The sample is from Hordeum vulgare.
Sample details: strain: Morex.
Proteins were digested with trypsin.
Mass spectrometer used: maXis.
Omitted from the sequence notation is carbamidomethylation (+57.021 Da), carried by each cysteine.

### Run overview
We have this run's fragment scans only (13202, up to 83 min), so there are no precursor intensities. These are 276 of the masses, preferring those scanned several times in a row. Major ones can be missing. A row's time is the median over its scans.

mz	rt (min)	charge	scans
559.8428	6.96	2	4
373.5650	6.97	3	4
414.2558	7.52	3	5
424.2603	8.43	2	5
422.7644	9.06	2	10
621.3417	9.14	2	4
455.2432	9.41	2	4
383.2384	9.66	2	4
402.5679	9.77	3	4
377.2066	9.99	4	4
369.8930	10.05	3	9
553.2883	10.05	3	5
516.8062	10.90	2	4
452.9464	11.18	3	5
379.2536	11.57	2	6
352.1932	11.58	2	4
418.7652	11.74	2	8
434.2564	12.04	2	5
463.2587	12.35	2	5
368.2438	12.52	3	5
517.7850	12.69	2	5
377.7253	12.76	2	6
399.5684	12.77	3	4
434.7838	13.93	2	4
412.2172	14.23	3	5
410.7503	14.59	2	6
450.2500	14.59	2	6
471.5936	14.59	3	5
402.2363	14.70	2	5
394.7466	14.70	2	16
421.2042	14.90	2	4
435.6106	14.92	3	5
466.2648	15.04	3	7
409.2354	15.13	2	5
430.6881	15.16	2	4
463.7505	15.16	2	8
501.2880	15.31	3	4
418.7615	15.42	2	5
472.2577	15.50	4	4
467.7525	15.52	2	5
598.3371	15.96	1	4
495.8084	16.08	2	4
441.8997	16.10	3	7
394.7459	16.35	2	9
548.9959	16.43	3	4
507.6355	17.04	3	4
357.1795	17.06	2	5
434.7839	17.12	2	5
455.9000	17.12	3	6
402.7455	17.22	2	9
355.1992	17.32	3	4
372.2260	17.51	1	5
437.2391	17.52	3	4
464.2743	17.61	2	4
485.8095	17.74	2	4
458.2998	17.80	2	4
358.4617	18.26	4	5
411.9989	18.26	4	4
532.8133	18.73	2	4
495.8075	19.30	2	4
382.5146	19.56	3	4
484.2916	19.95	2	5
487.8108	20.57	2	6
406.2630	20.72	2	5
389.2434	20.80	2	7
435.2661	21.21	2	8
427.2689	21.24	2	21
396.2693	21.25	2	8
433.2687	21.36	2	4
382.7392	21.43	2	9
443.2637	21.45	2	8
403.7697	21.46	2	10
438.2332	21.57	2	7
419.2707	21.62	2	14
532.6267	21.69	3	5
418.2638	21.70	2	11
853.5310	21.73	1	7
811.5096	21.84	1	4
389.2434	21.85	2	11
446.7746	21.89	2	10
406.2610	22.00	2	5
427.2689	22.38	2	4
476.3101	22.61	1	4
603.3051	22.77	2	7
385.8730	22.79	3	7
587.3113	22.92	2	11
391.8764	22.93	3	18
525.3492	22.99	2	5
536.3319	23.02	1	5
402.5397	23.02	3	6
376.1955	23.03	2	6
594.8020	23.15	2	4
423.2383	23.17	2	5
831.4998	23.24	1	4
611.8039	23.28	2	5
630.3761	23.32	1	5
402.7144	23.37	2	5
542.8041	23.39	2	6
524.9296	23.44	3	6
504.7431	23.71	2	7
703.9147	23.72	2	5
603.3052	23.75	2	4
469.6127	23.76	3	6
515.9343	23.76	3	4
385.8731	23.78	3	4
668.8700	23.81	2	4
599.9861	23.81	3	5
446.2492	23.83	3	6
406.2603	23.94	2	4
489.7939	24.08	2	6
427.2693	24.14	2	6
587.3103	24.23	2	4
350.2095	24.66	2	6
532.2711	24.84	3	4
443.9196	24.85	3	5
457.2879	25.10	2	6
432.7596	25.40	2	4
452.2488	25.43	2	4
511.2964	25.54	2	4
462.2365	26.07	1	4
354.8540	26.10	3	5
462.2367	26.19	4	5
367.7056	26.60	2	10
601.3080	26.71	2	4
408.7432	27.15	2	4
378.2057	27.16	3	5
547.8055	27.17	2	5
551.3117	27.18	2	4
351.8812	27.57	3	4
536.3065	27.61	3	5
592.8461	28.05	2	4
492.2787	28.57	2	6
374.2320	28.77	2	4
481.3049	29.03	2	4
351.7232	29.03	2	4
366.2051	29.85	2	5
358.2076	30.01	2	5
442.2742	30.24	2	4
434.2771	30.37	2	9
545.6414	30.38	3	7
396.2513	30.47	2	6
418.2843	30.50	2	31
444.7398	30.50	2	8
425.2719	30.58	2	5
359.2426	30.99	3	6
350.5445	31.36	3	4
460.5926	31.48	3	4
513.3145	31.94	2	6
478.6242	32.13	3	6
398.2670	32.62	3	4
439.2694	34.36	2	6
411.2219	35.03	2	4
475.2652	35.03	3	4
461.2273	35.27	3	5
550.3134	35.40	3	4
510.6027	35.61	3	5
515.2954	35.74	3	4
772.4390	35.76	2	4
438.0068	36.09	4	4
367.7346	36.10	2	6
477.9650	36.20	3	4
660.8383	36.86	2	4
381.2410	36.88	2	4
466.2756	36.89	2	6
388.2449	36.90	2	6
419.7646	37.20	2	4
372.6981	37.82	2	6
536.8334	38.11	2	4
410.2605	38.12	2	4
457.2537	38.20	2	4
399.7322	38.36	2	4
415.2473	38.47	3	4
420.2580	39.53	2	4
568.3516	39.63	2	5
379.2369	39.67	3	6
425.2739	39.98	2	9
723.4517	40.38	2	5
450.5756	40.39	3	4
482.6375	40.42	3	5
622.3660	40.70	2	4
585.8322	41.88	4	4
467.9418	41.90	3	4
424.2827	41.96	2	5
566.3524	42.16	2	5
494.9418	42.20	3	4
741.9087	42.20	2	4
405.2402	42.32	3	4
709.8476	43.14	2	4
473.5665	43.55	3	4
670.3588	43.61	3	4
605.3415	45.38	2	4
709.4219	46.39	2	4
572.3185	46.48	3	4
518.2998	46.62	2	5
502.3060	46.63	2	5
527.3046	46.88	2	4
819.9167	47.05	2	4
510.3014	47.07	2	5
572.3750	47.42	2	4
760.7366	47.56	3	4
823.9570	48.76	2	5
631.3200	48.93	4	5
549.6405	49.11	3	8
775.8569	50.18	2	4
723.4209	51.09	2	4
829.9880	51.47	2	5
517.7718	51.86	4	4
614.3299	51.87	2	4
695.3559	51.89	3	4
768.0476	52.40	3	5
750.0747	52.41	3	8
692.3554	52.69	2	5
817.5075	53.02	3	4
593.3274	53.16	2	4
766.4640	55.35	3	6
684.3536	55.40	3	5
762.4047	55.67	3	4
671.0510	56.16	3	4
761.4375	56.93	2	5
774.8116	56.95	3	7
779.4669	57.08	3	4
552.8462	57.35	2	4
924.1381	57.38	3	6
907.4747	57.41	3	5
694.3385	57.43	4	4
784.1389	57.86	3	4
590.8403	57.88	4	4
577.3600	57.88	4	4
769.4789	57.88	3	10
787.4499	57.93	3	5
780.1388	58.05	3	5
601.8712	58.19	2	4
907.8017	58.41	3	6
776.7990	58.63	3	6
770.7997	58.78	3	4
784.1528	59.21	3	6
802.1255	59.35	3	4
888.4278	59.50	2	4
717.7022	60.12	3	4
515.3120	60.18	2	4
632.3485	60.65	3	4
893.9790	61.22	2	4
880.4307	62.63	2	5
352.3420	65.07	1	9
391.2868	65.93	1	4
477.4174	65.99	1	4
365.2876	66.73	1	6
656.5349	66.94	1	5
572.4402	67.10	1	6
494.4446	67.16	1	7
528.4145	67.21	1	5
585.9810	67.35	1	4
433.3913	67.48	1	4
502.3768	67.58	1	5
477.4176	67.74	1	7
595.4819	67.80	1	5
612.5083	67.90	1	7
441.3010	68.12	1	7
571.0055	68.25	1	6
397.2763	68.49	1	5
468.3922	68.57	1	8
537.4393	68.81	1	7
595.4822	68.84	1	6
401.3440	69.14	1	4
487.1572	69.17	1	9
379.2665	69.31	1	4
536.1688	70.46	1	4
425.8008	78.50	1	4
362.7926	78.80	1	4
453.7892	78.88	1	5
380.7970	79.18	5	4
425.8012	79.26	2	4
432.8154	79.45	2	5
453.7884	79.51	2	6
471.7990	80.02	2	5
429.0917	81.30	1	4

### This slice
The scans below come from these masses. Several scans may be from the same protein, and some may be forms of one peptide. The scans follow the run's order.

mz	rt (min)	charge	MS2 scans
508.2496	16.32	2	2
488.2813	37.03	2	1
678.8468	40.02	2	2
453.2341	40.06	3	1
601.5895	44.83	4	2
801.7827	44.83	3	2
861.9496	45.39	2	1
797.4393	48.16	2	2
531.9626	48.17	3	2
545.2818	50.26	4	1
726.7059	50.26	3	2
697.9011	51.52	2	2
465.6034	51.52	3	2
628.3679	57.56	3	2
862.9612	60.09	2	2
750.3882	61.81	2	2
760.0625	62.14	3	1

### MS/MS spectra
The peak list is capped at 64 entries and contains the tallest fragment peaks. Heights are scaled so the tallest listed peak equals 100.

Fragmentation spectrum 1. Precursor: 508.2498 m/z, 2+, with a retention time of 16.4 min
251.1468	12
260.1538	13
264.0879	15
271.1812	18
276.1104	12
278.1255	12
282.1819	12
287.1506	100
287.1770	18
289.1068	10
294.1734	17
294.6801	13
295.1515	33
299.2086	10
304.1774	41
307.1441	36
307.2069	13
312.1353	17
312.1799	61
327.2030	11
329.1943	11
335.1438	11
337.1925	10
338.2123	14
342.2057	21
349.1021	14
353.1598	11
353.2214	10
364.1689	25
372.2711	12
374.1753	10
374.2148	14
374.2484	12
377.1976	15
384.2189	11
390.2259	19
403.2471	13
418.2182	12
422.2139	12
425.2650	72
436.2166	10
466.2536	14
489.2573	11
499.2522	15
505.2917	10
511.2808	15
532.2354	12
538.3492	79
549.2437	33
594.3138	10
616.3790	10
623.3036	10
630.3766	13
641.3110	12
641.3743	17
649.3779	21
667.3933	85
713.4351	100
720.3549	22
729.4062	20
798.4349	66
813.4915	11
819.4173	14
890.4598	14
Fragment annotation:
- y5, 667.3933
- y4, 538.3492
- y3, 425.2650
- y6, 798.4349
- y2, 312.1799
- y2-NH3, 295.1515
- y5-H2O, 649.3779
- b3, 349.1021
- MEL internal, 374.1753
Candidate: GCMELLHR (0.99)

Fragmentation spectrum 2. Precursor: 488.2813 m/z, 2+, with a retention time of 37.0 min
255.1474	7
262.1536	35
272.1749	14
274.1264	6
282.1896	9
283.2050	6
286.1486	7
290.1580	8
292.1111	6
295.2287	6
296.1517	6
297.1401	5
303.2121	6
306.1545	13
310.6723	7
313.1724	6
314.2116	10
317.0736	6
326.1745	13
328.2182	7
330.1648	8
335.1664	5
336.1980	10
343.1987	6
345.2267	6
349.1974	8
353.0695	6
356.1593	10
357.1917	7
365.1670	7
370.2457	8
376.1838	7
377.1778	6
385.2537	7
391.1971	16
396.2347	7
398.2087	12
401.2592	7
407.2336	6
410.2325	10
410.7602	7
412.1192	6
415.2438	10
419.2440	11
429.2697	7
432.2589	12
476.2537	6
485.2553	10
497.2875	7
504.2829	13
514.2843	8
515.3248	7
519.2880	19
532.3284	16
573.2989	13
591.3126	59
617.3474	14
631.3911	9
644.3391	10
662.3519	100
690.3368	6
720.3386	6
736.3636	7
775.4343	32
Fragment annotation:
- y6, 662.3519
- y5, 591.3126
- y2, 262.1536
- y7, 775.4343
- y3, 391.1971
- y4, 504.2829
- y5-H2O, 573.2989
- b3, 314.2116
- y6-H2O, 644.3391
Candidate: SLIASLESR (0.99)

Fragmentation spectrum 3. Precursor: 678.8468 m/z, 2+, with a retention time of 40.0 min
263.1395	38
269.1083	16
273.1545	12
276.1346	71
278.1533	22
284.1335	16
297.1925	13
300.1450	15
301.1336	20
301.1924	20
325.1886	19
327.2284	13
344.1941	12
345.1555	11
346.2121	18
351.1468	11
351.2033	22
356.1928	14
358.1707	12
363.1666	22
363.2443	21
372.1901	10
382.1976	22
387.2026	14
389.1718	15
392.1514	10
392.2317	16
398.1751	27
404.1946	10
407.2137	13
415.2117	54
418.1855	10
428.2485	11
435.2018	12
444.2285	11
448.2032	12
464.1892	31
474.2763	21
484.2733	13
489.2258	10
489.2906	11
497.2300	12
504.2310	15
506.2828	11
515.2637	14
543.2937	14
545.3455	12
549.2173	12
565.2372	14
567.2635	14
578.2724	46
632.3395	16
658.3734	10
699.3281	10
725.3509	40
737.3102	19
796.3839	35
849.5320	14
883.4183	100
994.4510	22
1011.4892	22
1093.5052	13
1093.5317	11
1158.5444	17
Fragment annotation:
- y7, 883.4183
- y3, 415.2117
- y4, 578.2724
- y5, 725.3509
- y6, 796.3839
- y8-NH3, 994.4510
- FQS internal, 363.1666
- y2, 278.1533
- y8, 1011.4892
- b4, 474.2763
- b3, 346.2121
- y9, 1158.5444
- b6, 632.3395
- b5-H2O, 543.2937
- y8-H2O 2+, 497.2300
- FQS-H2O internal, 345.1555
Candidate: VVFQSAFYHMK (0.99)

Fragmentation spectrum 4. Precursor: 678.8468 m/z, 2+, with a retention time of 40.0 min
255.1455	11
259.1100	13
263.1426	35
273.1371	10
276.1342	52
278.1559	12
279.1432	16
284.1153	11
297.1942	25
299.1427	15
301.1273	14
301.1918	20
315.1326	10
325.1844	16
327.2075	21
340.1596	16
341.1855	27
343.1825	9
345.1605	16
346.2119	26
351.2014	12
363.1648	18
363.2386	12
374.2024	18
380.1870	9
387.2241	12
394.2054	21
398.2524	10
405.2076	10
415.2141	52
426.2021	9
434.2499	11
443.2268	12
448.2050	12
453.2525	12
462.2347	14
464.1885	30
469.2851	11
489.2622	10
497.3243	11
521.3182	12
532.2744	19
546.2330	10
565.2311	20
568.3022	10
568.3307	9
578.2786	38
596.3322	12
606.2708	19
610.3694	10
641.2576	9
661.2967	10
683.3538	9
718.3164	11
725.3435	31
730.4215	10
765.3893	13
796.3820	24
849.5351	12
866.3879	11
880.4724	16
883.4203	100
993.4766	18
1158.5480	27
Same precursor as scan 3 and at about the same time. The peaks in common include scan 3's b3, y2, y3, y4, y5, y6, y7 and y9.
Fragment annotation:
- y7, 883.4203
- y3, 415.2141
- y4, 578.2786
- y5, 725.3435
- y9, 1158.5480
- b3, 346.2119
- y6, 796.3820
- y8-H2O, 993.4766
- VFQS internal, 462.2347
- y2, 278.1559
- y7-NH3, 866.3879
Candidate: VVFQSAFYHMK (0.99)

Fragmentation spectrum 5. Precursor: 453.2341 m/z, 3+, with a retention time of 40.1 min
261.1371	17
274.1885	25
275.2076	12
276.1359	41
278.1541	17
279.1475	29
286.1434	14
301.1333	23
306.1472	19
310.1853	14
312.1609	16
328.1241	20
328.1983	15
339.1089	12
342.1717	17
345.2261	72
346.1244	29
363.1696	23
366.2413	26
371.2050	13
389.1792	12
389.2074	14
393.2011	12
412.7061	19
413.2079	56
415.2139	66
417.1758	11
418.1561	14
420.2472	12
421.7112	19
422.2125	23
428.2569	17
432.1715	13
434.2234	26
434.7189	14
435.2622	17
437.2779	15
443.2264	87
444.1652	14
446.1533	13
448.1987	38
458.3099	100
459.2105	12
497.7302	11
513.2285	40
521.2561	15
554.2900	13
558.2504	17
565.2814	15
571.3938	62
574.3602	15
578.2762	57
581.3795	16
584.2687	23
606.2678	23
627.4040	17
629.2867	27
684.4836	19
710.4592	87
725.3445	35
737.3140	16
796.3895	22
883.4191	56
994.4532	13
Fragment annotation:
- y3, 415.2139
- y4, 578.2762
- y7, 883.4191
- y5, 725.3445
- y6, 796.3895
- y2, 278.1541
- b3-H2O, 328.1983
- y8-NH3, 994.4532
- y8-NH3 2+, 497.7302
Candidate: VVFQSAFYHMK picked at isotope +1 (0.99)

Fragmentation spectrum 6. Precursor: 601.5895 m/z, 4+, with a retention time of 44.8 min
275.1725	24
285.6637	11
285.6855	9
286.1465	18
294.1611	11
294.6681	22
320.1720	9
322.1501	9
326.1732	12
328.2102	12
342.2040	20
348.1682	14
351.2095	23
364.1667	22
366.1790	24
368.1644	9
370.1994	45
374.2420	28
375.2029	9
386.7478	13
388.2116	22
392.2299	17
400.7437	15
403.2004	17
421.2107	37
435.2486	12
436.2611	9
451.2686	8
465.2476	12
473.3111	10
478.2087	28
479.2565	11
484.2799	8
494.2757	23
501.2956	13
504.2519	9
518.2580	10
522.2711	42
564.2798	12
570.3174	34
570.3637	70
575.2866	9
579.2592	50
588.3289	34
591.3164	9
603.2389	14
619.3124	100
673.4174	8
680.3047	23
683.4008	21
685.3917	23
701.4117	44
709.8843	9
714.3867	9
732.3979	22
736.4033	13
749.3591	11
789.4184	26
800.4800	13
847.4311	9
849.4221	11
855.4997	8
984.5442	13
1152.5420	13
Fragment annotation:
- y6, 570.3637
- b3-H2O, 370.1994
- b6, 701.4117
- b5, 588.3289
- b5-H2O, 570.3174
- y4, 374.2420
- y3, 275.1725
- y7, 685.3917
- b6 2+, 351.2095
- b3, 388.2116
- b5 2+, 294.6681
- b6-H2O, 683.4008
- b6-H2O 2+, 342.2040
- b7 2+, 400.7437
- y10, 984.5442
- b7, 800.4800
- b4, 501.2956
- PSHLE internal, 564.2798
- b5-H2O 2+, 285.6637
- y5, 473.3111
- y6 2+, 285.6855
- b8 2+, 436.2611
- PSH internal, 322.1501
- y14 2+, 709.8843
- a6, 673.4174
- b9-H2O 2+, 484.2799
- y9, 855.4997
- IHLS internal, 451.2686
Candidate: HIHLSLVANPSHLEAVDPVVAGK (0.99)

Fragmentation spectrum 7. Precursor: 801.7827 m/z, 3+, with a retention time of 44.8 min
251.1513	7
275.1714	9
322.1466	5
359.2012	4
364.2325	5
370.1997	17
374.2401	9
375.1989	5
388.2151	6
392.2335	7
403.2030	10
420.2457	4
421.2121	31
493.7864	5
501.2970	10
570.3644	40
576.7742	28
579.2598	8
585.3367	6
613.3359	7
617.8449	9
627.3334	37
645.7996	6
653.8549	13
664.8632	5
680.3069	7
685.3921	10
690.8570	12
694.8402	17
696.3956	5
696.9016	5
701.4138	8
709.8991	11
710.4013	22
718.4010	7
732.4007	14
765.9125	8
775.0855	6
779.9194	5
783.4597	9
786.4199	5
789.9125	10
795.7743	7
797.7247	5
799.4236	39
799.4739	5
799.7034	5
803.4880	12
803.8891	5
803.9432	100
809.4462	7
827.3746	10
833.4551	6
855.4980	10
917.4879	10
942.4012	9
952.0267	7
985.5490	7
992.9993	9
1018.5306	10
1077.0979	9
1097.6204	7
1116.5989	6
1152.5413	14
Same neutral mass as scan 6, in a different charge state and at about the same time. Shared peaks include scan 6's b4, b6, y3, y4, y6, y7, y9 and y14 2+.
Fragment annotation:
- y6, 570.3644
- b13 2+, 710.4013
- b3-H2O, 370.1997
- b12 2+, 653.8549
- y14 2+, 709.8991
- y7, 685.3921
- b17 2+, 917.4879
- y9, 855.4980
- b4, 501.2970
- y4, 374.2401
- y3, 275.1714
- y21 2+, 1077.0979
- y12 2+, 617.8449
- b6, 701.4138
- b14-H2O 2+, 765.9125
- y21 3+, 718.4010
- y19 2+, 952.0267
- b2, 251.1513
- prec-H2O 3+, 795.7743
- b9, 985.5490
- y11, 1097.6204
- b11 2+, 585.3367
- b3, 388.2151
Candidate: HIHLSLVANPSHLEAVDPVVAGK (0.99)

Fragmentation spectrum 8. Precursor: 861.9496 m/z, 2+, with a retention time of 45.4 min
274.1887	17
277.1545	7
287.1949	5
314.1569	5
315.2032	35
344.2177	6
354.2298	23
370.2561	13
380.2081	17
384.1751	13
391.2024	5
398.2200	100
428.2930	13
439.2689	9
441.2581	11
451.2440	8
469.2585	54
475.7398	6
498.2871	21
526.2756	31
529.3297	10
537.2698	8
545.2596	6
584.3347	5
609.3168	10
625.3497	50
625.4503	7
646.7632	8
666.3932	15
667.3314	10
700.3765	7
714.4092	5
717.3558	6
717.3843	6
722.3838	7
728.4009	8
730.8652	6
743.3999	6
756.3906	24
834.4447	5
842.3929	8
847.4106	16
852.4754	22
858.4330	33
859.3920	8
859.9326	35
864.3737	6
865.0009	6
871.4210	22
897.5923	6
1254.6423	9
Fragment annotation:
- b3, 398.2200
- b4, 469.2585
- b6, 625.3497
- y3, 315.2032
- b5, 526.2756
- b7, 756.3906
- b8, 871.4210
- y7, 852.4754
- a5, 498.2871
- b3-H2O, 380.2081
- y6, 666.3932
- y4, 428.2930
- y5, 529.3297
- y11, 1254.6423
- b4-H2O, 451.2440
- y8-NH3 2+, 475.7398
Candidate: LFHAGVMDWHTLAPK (0.99)

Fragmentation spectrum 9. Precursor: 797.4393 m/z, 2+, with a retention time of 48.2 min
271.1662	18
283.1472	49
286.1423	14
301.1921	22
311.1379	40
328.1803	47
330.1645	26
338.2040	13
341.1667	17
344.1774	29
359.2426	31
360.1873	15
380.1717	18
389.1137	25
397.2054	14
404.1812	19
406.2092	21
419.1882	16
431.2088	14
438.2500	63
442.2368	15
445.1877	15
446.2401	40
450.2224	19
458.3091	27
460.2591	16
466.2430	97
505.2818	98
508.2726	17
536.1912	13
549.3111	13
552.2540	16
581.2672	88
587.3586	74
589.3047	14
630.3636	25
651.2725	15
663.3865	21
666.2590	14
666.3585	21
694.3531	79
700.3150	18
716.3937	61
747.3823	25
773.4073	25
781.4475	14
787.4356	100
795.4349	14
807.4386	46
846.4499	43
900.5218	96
Fragment annotation:
- y7, 787.4356
- b4, 466.2430
- y8, 900.5218
- b5, 581.2672
- b6, 694.3531
- y5, 587.3586
- a4, 438.2500
- y6, 716.3937
- b7, 807.4386
- y3, 359.2426
- y4, 458.3091
- a3, 301.1921
- b12-NH3 2+, 666.3585
Candidate: SQLHDLLAEEVLAR (0.99)

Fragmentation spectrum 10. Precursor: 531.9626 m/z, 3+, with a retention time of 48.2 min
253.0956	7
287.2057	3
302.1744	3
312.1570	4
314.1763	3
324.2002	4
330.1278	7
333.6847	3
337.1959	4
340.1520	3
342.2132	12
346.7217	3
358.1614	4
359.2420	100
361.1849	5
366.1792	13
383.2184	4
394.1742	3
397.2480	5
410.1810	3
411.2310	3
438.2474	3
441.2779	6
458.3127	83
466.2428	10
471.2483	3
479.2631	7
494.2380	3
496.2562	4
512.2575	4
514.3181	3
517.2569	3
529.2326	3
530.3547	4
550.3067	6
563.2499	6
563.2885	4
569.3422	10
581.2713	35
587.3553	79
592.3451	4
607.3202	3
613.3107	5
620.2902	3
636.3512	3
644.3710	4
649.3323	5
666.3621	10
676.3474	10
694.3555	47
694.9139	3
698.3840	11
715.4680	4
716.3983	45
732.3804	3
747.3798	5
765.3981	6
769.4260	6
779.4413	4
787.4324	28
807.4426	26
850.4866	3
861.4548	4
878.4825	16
Same neutral mass as scan 9, in a different charge state and at about the same time. Shared peaks include that scan's b5, b6, b7, y3, y4, y5, y6 and y7.
Fragment annotation:
- y3, 359.2420
- y4, 458.3127
- y5, 587.3553
- b6, 694.3555
- y6, 716.3983
- b5, 581.2713
- y7, 787.4324
- b7, 807.4426
- b8, 878.4825
- LHD internal, 366.1792
- y3-NH3, 342.2132
- y6-H2O, 698.3840
- a6, 666.3621
- b6-H2O, 676.3474
- b4, 466.2428
- y5-H2O, 569.3422
- LHDL internal, 479.2631
- HD internal, 253.0956
- y7-H2O, 769.4260
- a7, 779.4413
- b8-NH3, 861.4548
- EEV internal, 358.1614
- b3-NH3, 312.1570
- QLHD internal, 494.2380
- a8, 850.4866
- a4, 438.2474
- EEV-H2O internal, 340.1520
- EEVL internal, 471.2483
Candidate: SQLHDLLAEEVLAR (0.99)

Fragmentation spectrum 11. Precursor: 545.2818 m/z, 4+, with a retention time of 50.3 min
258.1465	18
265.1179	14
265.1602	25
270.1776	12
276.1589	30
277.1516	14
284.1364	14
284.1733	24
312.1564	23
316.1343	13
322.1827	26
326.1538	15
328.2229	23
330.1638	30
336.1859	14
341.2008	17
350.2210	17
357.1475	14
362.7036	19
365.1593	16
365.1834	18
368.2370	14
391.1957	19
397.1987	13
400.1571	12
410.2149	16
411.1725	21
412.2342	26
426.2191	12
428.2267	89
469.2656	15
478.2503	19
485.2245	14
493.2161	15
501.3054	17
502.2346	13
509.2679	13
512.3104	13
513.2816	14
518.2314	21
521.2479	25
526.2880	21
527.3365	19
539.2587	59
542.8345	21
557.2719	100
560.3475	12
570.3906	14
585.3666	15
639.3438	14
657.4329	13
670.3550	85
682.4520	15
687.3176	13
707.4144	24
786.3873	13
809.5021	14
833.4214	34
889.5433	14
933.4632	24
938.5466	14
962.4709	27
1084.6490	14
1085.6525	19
Fragment annotation:
- y5, 557.2719
- y4, 428.2267
- y6, 670.3550
- y5-H2O, 539.2587
- y7, 833.4214
- y8, 962.4709
- PKW internal, 412.2342
- y2, 284.1733
- y4-H2O, 410.2149
Candidate: AIPKWETSGFVEYIESGHK (0.90)

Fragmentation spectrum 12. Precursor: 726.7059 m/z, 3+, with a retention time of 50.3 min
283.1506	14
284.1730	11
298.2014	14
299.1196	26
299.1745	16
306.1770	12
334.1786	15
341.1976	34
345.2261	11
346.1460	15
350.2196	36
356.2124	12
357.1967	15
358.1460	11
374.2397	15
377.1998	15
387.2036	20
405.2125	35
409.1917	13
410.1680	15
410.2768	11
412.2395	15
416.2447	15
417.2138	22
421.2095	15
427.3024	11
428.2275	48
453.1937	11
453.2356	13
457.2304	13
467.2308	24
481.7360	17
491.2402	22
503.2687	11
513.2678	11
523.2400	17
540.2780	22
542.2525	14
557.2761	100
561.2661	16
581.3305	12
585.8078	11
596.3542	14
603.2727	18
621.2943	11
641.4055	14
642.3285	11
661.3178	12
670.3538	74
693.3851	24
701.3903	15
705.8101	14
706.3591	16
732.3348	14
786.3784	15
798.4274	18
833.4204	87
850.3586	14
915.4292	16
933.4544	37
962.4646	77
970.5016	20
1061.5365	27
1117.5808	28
The same neutral mass as scan 11, in a different charge state and at about the same time. The peaks in common include that scan's y2, y4, y5, y6, y7 and y8.
Fragment annotation:
- y5, 557.2761
- y7, 833.4204
- y8, 962.4646
- y6, 670.3538
- y4, 428.2275
- b7-NH3 2+, 405.2125
- y3, 341.1976
- b10, 1117.5808
- y9, 1061.5365
- y7 2+, 417.2138
- b9, 970.5016
- y8 2+, 481.7360
- PKW internal, 412.2395
- b5, 596.3542
- b4, 410.2768
- y2, 284.1730
- PKWET internal, 642.3285
Candidate: AIPKWETSGFVEYIESGHK (0.99)

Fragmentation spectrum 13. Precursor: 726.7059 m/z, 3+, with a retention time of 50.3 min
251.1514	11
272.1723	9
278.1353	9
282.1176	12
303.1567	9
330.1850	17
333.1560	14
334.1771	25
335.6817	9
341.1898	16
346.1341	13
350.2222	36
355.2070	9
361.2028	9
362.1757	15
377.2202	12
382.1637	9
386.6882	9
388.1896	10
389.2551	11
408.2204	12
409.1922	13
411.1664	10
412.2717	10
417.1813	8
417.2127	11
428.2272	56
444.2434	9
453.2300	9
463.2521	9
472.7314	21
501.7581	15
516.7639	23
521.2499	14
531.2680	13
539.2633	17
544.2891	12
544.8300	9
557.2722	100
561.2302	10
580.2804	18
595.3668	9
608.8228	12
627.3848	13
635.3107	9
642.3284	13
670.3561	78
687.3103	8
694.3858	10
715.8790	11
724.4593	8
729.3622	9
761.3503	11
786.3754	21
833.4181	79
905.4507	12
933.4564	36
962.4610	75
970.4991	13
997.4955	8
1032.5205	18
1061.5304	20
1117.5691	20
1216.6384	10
Same precursor as scan 12 and at about the same time. Shared peaks include that scan's y3, y4, y5, y6, y7, y7 2+, y8 and y9.
Fragment annotation:
- y5, 557.2722
- y7, 833.4181
- y6, 670.3561
- y8, 962.4610
- y4, 428.2272
- y8-H2O 2+, 472.7314
- y9, 1061.5304
- b10, 1117.5691
- y5-H2O, 539.2633
- y3, 341.1898
- y9 2+, 531.2680
- PKWET internal, 642.3284
- b9, 970.4991
- b11 2+, 608.8228
- y7 2+, 417.2127
- ESGH internal, 411.1664
- b11, 1216.6384
- PKWETS internal, 729.3622
- y6 2+, 335.6817
- y17 2+, 997.4955
- WET internal, 417.1813
Candidate: AIPKWETSGFVEYIESGHK (0.99)

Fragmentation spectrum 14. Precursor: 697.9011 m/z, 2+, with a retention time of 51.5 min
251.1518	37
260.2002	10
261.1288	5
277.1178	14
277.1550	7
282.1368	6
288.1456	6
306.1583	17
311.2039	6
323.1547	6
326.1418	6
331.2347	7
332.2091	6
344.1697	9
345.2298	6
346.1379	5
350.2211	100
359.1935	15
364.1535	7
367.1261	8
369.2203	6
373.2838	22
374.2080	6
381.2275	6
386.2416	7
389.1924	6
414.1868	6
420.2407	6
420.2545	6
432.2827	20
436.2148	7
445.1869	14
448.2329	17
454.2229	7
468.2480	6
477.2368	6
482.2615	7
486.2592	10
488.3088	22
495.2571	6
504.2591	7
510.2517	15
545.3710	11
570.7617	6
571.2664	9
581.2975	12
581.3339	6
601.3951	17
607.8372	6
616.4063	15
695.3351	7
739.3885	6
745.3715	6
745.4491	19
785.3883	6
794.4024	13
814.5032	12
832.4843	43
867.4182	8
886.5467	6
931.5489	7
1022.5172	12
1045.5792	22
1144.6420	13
Fragment annotation:
- b3, 350.2211
- b2, 251.1518
- y3, 373.2838
- y9, 1045.5792
- y4, 488.3088
- y5, 601.3951
- b4, 510.2517
- VCAN internal, 445.1869
- b7, 794.4024
- y10, 1144.6420
- b9, 1022.5172
- y7, 814.5032
- y2, 260.2002
- b6, 695.3351
- b7-NH3 2+, 389.1924
- b3-H2O, 332.2091
Candidate: LHVCANVLDLIK (0.99)

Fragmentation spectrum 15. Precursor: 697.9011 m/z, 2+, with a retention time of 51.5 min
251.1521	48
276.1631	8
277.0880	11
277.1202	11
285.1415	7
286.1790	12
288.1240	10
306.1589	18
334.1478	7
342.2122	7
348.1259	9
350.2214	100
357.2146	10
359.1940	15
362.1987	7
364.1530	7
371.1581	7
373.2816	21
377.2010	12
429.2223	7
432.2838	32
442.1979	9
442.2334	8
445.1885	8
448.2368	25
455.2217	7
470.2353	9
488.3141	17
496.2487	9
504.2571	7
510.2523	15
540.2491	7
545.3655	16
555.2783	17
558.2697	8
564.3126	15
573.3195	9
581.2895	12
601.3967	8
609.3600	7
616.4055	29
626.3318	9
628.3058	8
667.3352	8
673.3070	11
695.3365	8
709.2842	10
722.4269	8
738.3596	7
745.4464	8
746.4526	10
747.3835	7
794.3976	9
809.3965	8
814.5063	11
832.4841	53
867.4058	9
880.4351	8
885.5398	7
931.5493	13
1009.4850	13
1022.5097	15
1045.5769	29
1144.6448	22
Same precursor as scan 14 and at about the same time. The peaks in common include scan 14's b7, b9, y3, y4, y5, y7, y9 and y10.
Fragment annotation:
- b3, 350.2214
- b2, 251.1521
- y9, 1045.5769
- y10, 1144.6448
- y3, 373.2816
- y4, 488.3141
- b4, 510.2523
- b9, 1022.5097
- y10-NH3 2+, 564.3126
- b5, 581.2895
- y7, 814.5063
- b7, 794.3976
- a6, 667.3352
- VCAN internal, 445.1885
- NVLD internal, 442.2334
- b6, 695.3365
- y5, 601.3967
- y8, 885.5398
Candidate: LHVCANVLDLIK (0.99)

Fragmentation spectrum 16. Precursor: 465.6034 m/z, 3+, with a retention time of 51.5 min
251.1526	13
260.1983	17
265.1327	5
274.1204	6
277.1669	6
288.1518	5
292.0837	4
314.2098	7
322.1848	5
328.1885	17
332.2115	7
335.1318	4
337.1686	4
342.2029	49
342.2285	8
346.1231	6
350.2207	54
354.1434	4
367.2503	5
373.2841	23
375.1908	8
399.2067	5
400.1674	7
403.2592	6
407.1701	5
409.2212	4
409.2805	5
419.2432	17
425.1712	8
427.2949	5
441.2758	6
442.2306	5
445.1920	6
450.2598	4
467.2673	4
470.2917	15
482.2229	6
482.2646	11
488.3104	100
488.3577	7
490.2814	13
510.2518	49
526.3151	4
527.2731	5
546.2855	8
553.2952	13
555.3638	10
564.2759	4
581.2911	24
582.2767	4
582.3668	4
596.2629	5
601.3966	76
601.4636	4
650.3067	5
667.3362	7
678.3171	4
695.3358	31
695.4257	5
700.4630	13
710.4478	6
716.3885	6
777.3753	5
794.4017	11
Same neutral mass as scan 14, in a different charge state and at about the same time. Shared peaks include that scan's b3, b4, b6, b7, y2, y3, y4 and y5.
Fragment annotation:
- y4, 488.3104
- y5, 601.3966
- b3, 350.2207
- b4, 510.2518
- LDL internal, 342.2029
- b6, 695.3358
- b5, 581.2911
- y3, 373.2841
- VLD internal, 328.1885
- y2, 260.1983
- b2, 251.1526
- a5, 553.2952
- y6, 700.4630
- b7, 794.4017
- a6, 667.3362
- b3-H2O, 332.2115
- VCAN internal, 445.1920
- VLDL internal, 441.2758
- b7-NH3, 777.3753
- NVLD internal, 442.2306
Candidate: LHVCANVLDLIK (0.99)

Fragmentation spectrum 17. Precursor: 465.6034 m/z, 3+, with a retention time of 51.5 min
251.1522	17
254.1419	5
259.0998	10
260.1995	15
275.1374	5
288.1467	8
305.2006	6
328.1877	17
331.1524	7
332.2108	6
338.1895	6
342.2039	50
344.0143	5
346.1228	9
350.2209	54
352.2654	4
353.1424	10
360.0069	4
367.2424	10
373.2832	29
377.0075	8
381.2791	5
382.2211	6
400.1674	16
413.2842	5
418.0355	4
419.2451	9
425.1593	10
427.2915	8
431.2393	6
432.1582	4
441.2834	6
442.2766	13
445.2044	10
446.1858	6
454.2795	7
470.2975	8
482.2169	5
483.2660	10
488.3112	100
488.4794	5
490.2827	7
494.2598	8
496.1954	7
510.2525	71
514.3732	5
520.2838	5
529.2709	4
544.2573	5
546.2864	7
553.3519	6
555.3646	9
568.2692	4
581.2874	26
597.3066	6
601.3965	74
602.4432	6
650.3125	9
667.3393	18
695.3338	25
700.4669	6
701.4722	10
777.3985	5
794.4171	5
The same precursor as scan 16 and at about the same time. Shared peaks include scan 16's b4, b5, b6, y2, y3, y4, y5 and y6.
Fragment annotation:
- y4, 488.3112
- y5, 601.3965
- b4, 510.2525
- b3, 350.2209
- LDL internal, 342.2039
- y3, 373.2832
- b5, 581.2874
- b6, 695.3338
- a6, 667.3393
- VLD internal, 328.1877
- b2, 251.1522
- y2, 260.1995
- CAN internal, 346.1228
- y4-H2O, 470.2975
- b3-H2O, 332.2108
- y10 3+, 382.2211
- y6, 700.4669
Candidate: LHVCANVLDLIK (0.99)

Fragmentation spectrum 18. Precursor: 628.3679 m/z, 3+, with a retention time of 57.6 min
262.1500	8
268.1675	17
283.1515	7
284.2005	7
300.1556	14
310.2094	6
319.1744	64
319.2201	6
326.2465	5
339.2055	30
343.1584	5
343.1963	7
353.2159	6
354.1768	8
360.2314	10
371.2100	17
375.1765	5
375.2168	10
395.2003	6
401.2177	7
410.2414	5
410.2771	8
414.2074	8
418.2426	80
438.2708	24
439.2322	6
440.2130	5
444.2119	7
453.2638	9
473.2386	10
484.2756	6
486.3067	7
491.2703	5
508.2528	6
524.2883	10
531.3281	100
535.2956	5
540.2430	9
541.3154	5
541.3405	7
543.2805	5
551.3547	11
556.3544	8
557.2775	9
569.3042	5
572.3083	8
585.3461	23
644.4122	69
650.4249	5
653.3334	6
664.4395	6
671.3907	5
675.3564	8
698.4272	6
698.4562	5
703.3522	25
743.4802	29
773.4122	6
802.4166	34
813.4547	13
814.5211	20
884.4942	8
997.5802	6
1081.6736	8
Fragment annotation:
- y5, 531.3281
- y4, 418.2426
- y6, 644.4122
- y3, 319.1744
- b8, 802.4166
- PGLA internal, 339.2055
- y7, 743.4802
- b7, 703.3522
- PGLAV internal, 438.2708
- y8, 814.5211
- PGL internal, 268.1675
- PGLAVI internal, 551.3547
- a7, 675.3564
- y11, 1081.6736
- y2, 262.1500
- y4-NH3, 401.2177
- LAV internal, 284.2005
- y11 2+, 541.3405
- VIL internal, 326.2465
- b3, 375.1765
- b11 2+, 535.2956
Candidate: MKDATGVVPGLAVILVGSR (0.99)

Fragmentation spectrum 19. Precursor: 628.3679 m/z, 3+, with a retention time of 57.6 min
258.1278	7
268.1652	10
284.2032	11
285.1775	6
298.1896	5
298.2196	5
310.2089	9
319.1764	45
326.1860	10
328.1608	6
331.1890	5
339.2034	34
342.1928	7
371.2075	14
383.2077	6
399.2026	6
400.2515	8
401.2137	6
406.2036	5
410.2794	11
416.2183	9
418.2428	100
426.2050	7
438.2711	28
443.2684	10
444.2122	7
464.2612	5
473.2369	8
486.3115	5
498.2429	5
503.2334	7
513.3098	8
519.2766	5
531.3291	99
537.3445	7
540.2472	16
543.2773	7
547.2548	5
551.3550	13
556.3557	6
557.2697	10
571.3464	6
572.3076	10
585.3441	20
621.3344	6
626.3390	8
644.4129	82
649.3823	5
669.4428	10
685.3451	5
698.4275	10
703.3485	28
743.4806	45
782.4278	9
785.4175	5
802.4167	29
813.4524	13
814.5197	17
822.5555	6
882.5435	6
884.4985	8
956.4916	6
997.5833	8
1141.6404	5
The same precursor as scan 18 and at about the same time. Shared peaks include scan 18's b7, b8, y3, y4, y5, y6, y7 and y8.
Fragment annotation:
- y4, 418.2428
- y5, 531.3291
- y6, 644.4129
- y3, 319.1764
- y7, 743.4806
- PGLA internal, 339.2034
- b8, 802.4167
- PGLAV internal, 438.2711
- b7, 703.3485
- y8, 814.5197
- PGLAVI internal, 551.3550
- PGL internal, 268.1652
- KDAT internal, 416.2183
- b10, 956.4916
- y4-NH3, 401.2137
- b5, 547.2548
Candidate: MKDATGVVPGLAVILVGSR (0.99)

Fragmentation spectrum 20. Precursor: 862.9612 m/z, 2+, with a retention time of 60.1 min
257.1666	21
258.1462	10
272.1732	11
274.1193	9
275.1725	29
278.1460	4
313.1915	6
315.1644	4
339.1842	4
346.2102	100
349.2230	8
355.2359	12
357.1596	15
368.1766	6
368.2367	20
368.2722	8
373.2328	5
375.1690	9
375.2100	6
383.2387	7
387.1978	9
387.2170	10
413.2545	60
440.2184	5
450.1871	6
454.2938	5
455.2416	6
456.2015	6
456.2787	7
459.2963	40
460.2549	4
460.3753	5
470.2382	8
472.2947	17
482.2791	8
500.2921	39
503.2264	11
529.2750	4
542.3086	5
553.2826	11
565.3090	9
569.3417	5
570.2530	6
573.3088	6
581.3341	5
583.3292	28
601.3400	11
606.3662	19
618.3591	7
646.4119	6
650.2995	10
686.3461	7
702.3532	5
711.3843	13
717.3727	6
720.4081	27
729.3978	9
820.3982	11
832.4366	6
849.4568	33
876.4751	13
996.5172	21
Fragment annotation:
- y3, 346.2102
- b3, 413.2545
- y4, 459.2963
- b4, 500.2921
- y7, 849.4568
- y2, 275.1725
- b5-H2O, 583.3292
- y6, 720.4081
- y8, 996.5172
- y5, 606.3662
- a4, 472.2947
- WST-H2O internal, 357.1596
- b6-H2O, 711.3843
- b7, 876.4751
- b5, 601.3400
- WSTQ internal, 503.2264
- y2-NH3, 258.1462
- WS internal, 274.1193
- WST internal, 375.1690
- b6, 729.3978
- b4-H2O, 482.2791
- LAQ internal, 313.1915
- y7-NH3, 832.4366
Candidate: LIWSTQFENFLAQK (0.99)

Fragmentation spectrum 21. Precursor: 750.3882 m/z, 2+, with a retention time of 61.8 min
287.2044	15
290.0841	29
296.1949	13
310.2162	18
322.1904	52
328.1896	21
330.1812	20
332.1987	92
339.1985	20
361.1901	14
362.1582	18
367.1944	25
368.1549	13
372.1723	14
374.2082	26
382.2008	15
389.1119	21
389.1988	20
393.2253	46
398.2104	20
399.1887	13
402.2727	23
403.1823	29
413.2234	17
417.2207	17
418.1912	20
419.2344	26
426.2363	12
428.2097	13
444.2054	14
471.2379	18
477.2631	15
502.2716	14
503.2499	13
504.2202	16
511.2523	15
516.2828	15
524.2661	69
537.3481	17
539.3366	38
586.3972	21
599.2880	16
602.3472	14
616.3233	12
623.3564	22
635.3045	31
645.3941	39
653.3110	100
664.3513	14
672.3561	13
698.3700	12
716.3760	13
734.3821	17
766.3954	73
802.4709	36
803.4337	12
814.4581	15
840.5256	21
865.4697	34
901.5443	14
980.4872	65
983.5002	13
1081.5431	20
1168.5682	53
Fragment annotation:
- y5, 653.3110
- b3, 332.1987
- y6, 766.3954
- y4, 524.2661
- y8, 980.4872
- y10, 1168.5682
- y2, 322.1904
- y3, 393.2253
- y7, 865.4697
- b6, 635.3045
- STDV internal, 403.1823
- b4, 419.2344
- DVI internal, 328.1896
- y9, 1081.5431
- b7, 734.3821
- b5-H2O, 502.2716
- b7-H2O, 716.3760
Candidate: AFLSTDVIEMAFR (0.99)

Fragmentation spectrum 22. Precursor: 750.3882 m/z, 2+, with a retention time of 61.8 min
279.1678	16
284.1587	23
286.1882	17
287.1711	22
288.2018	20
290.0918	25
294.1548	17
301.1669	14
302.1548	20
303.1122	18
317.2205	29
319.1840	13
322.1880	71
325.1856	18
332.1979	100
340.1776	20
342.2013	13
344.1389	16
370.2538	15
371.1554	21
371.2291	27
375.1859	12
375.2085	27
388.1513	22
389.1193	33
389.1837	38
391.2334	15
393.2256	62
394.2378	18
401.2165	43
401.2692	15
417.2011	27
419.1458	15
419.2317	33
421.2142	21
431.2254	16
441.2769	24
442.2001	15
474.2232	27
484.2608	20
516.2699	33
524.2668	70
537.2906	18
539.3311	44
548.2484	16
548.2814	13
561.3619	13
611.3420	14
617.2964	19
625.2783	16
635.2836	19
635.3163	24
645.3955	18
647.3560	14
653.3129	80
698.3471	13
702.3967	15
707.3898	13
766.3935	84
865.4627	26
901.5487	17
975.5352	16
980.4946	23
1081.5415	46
The same precursor as scan 21 and at about the same time. Shared peaks include scan 21's y2, y3, y4, y5, y6, y7, y8 and y9.
Fragment annotation:
- b3, 332.1979
- y6, 766.3935
- y5, 653.3129
- y2, 322.1880
- y4, 524.2668
- y3, 393.2256
- y9, 1081.5415
- b4-H2O, 401.2165
- b4, 419.2317
- LSTD internal, 417.2011
- y7, 865.4627
- y8, 980.4946
- b6-H2O, 617.2964
- a4, 391.2334
- VIE internal, 342.2013
- y6-NH3 2+, 375.1859
Candidate: AFLSTDVIEMAFR (0.99)

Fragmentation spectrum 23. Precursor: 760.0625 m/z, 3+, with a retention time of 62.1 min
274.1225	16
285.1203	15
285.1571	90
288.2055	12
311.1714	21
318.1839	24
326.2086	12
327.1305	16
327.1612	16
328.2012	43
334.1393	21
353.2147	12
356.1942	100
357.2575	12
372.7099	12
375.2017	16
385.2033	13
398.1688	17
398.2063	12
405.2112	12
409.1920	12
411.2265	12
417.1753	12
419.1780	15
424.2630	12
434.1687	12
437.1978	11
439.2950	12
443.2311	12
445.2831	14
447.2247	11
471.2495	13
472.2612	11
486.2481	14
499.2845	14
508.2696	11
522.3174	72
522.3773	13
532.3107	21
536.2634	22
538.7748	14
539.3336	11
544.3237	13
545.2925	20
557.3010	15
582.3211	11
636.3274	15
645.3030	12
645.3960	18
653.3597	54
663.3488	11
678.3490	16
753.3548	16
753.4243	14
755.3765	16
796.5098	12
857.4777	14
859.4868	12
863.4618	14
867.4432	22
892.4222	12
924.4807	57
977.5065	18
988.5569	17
Fragment annotation:
- b4, 356.1942
- b3, 285.1571
- y4, 522.3174
- y8, 924.4807
- y5, 653.3597
- a4, 328.2012
- y7, 867.4432
- APND internal, 398.1688
- PND internal, 327.1305
- b8, 753.3548
- y5-NH3, 636.3274
- y2, 288.2055
Candidate: VANAPNDAPFLMLGDVMPHLR (0.90)

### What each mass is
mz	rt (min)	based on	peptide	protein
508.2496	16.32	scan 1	GCMELLHR	Methenyltetrahydrofolate cyclohydrolase (A0A8I6XQX4)
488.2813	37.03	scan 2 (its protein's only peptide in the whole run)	SLIASLESR	GB1/RHD3-type G domain-containing protein (A0A8I6WF01) (rests on one peptide)
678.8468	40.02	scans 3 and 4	VVFQSAFYHMK	DUF642 domain-containing protein (A0A8I6YIP0)
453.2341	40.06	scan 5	VVFQSAFYHMK picked at isotope +1	DUF642 domain-containing protein (A0A8I6YIP0)
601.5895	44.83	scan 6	HIHLSLVANPSHLEAVDPVVAGK	2-oxoglutarate dehydrogenase, mitochondrial (A0A8I6X6X4)
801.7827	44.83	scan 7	HIHLSLVANPSHLEAVDPVVAGK	2-oxoglutarate dehydrogenase, mitochondrial (A0A8I6X6X4)
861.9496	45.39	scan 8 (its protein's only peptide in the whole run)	LFHAGVMDWHTLAPK	Bet v I/Major latex protein domain-containing protein (A0A8I6XKK0) (rests on one peptide)
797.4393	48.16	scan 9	SQLHDLLAEEVLAR	GYF domain-containing protein (A0A8I6WKE5)
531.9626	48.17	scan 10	SQLHDLLAEEVLAR	GYF domain-containing protein (A0A8I6WKE5)
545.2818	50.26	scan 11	AIPKWETSGFVEYIESGHK	DUF642 domain-containing protein (A0A8I6YIP0)
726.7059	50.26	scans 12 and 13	AIPKWETSGFVEYIESGHK	DUF642 domain-containing protein (A0A8I6YIP0)
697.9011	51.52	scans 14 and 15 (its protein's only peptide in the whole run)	LHVCANVLDLIK	Predicted protein (F2DS02) (rests on one peptide)
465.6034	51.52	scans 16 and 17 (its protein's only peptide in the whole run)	LHVCANVLDLIK	Predicted protein (F2DS02) (rests on one peptide)
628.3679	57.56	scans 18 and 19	MKDATGVVPGLAVILVGSR	Methenyltetrahydrofolate cyclohydrolase (A0A8I6XQX4)
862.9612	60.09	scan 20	LIWSTQFENFLAQK	2-oxoglutarate dehydrogenase, mitochondrial (A0A8I6X6X4)
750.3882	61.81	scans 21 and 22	AFLSTDVIEMAFR	GYF domain-containing protein (A0A8I6WKE5)
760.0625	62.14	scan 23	VANAPNDAPFLMLGDVMPHLR	GYF domain-containing protein (A0A8I6WKE5)

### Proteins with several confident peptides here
- Scans 1, 18 and 19: 2 peptides of Methenyltetrahydrofolate cyclohydrolase (LOC123402225, A0A8I6XQX4). These scans cover residues 106-124 and 227-234 of its 374 residues.
- Scans 3, 4, 5, 11, 12 and 13: 2 peptides of DUF642 domain-containing protein (LOC123411398, A0A8I6YIP0). These scans cover residues 51-69 and 332-342 of its 371 residues.
- Scans 6, 7 and 20: 2 peptides of 2-oxoglutarate dehydrogenase, mitochondrial (LOC123426549, A0A8I6X6X4). These scans cover residues 237-250 and 349-371 of its 1016 residues.
- Scans 9, 10, 21, 22 and 23: 3 peptides of GYF domain-containing protein (LOC123426294, A0A8I6WKE5). These scans cover residues 528-548, 1280-1293 and 1627-1639 of its 1701 residues.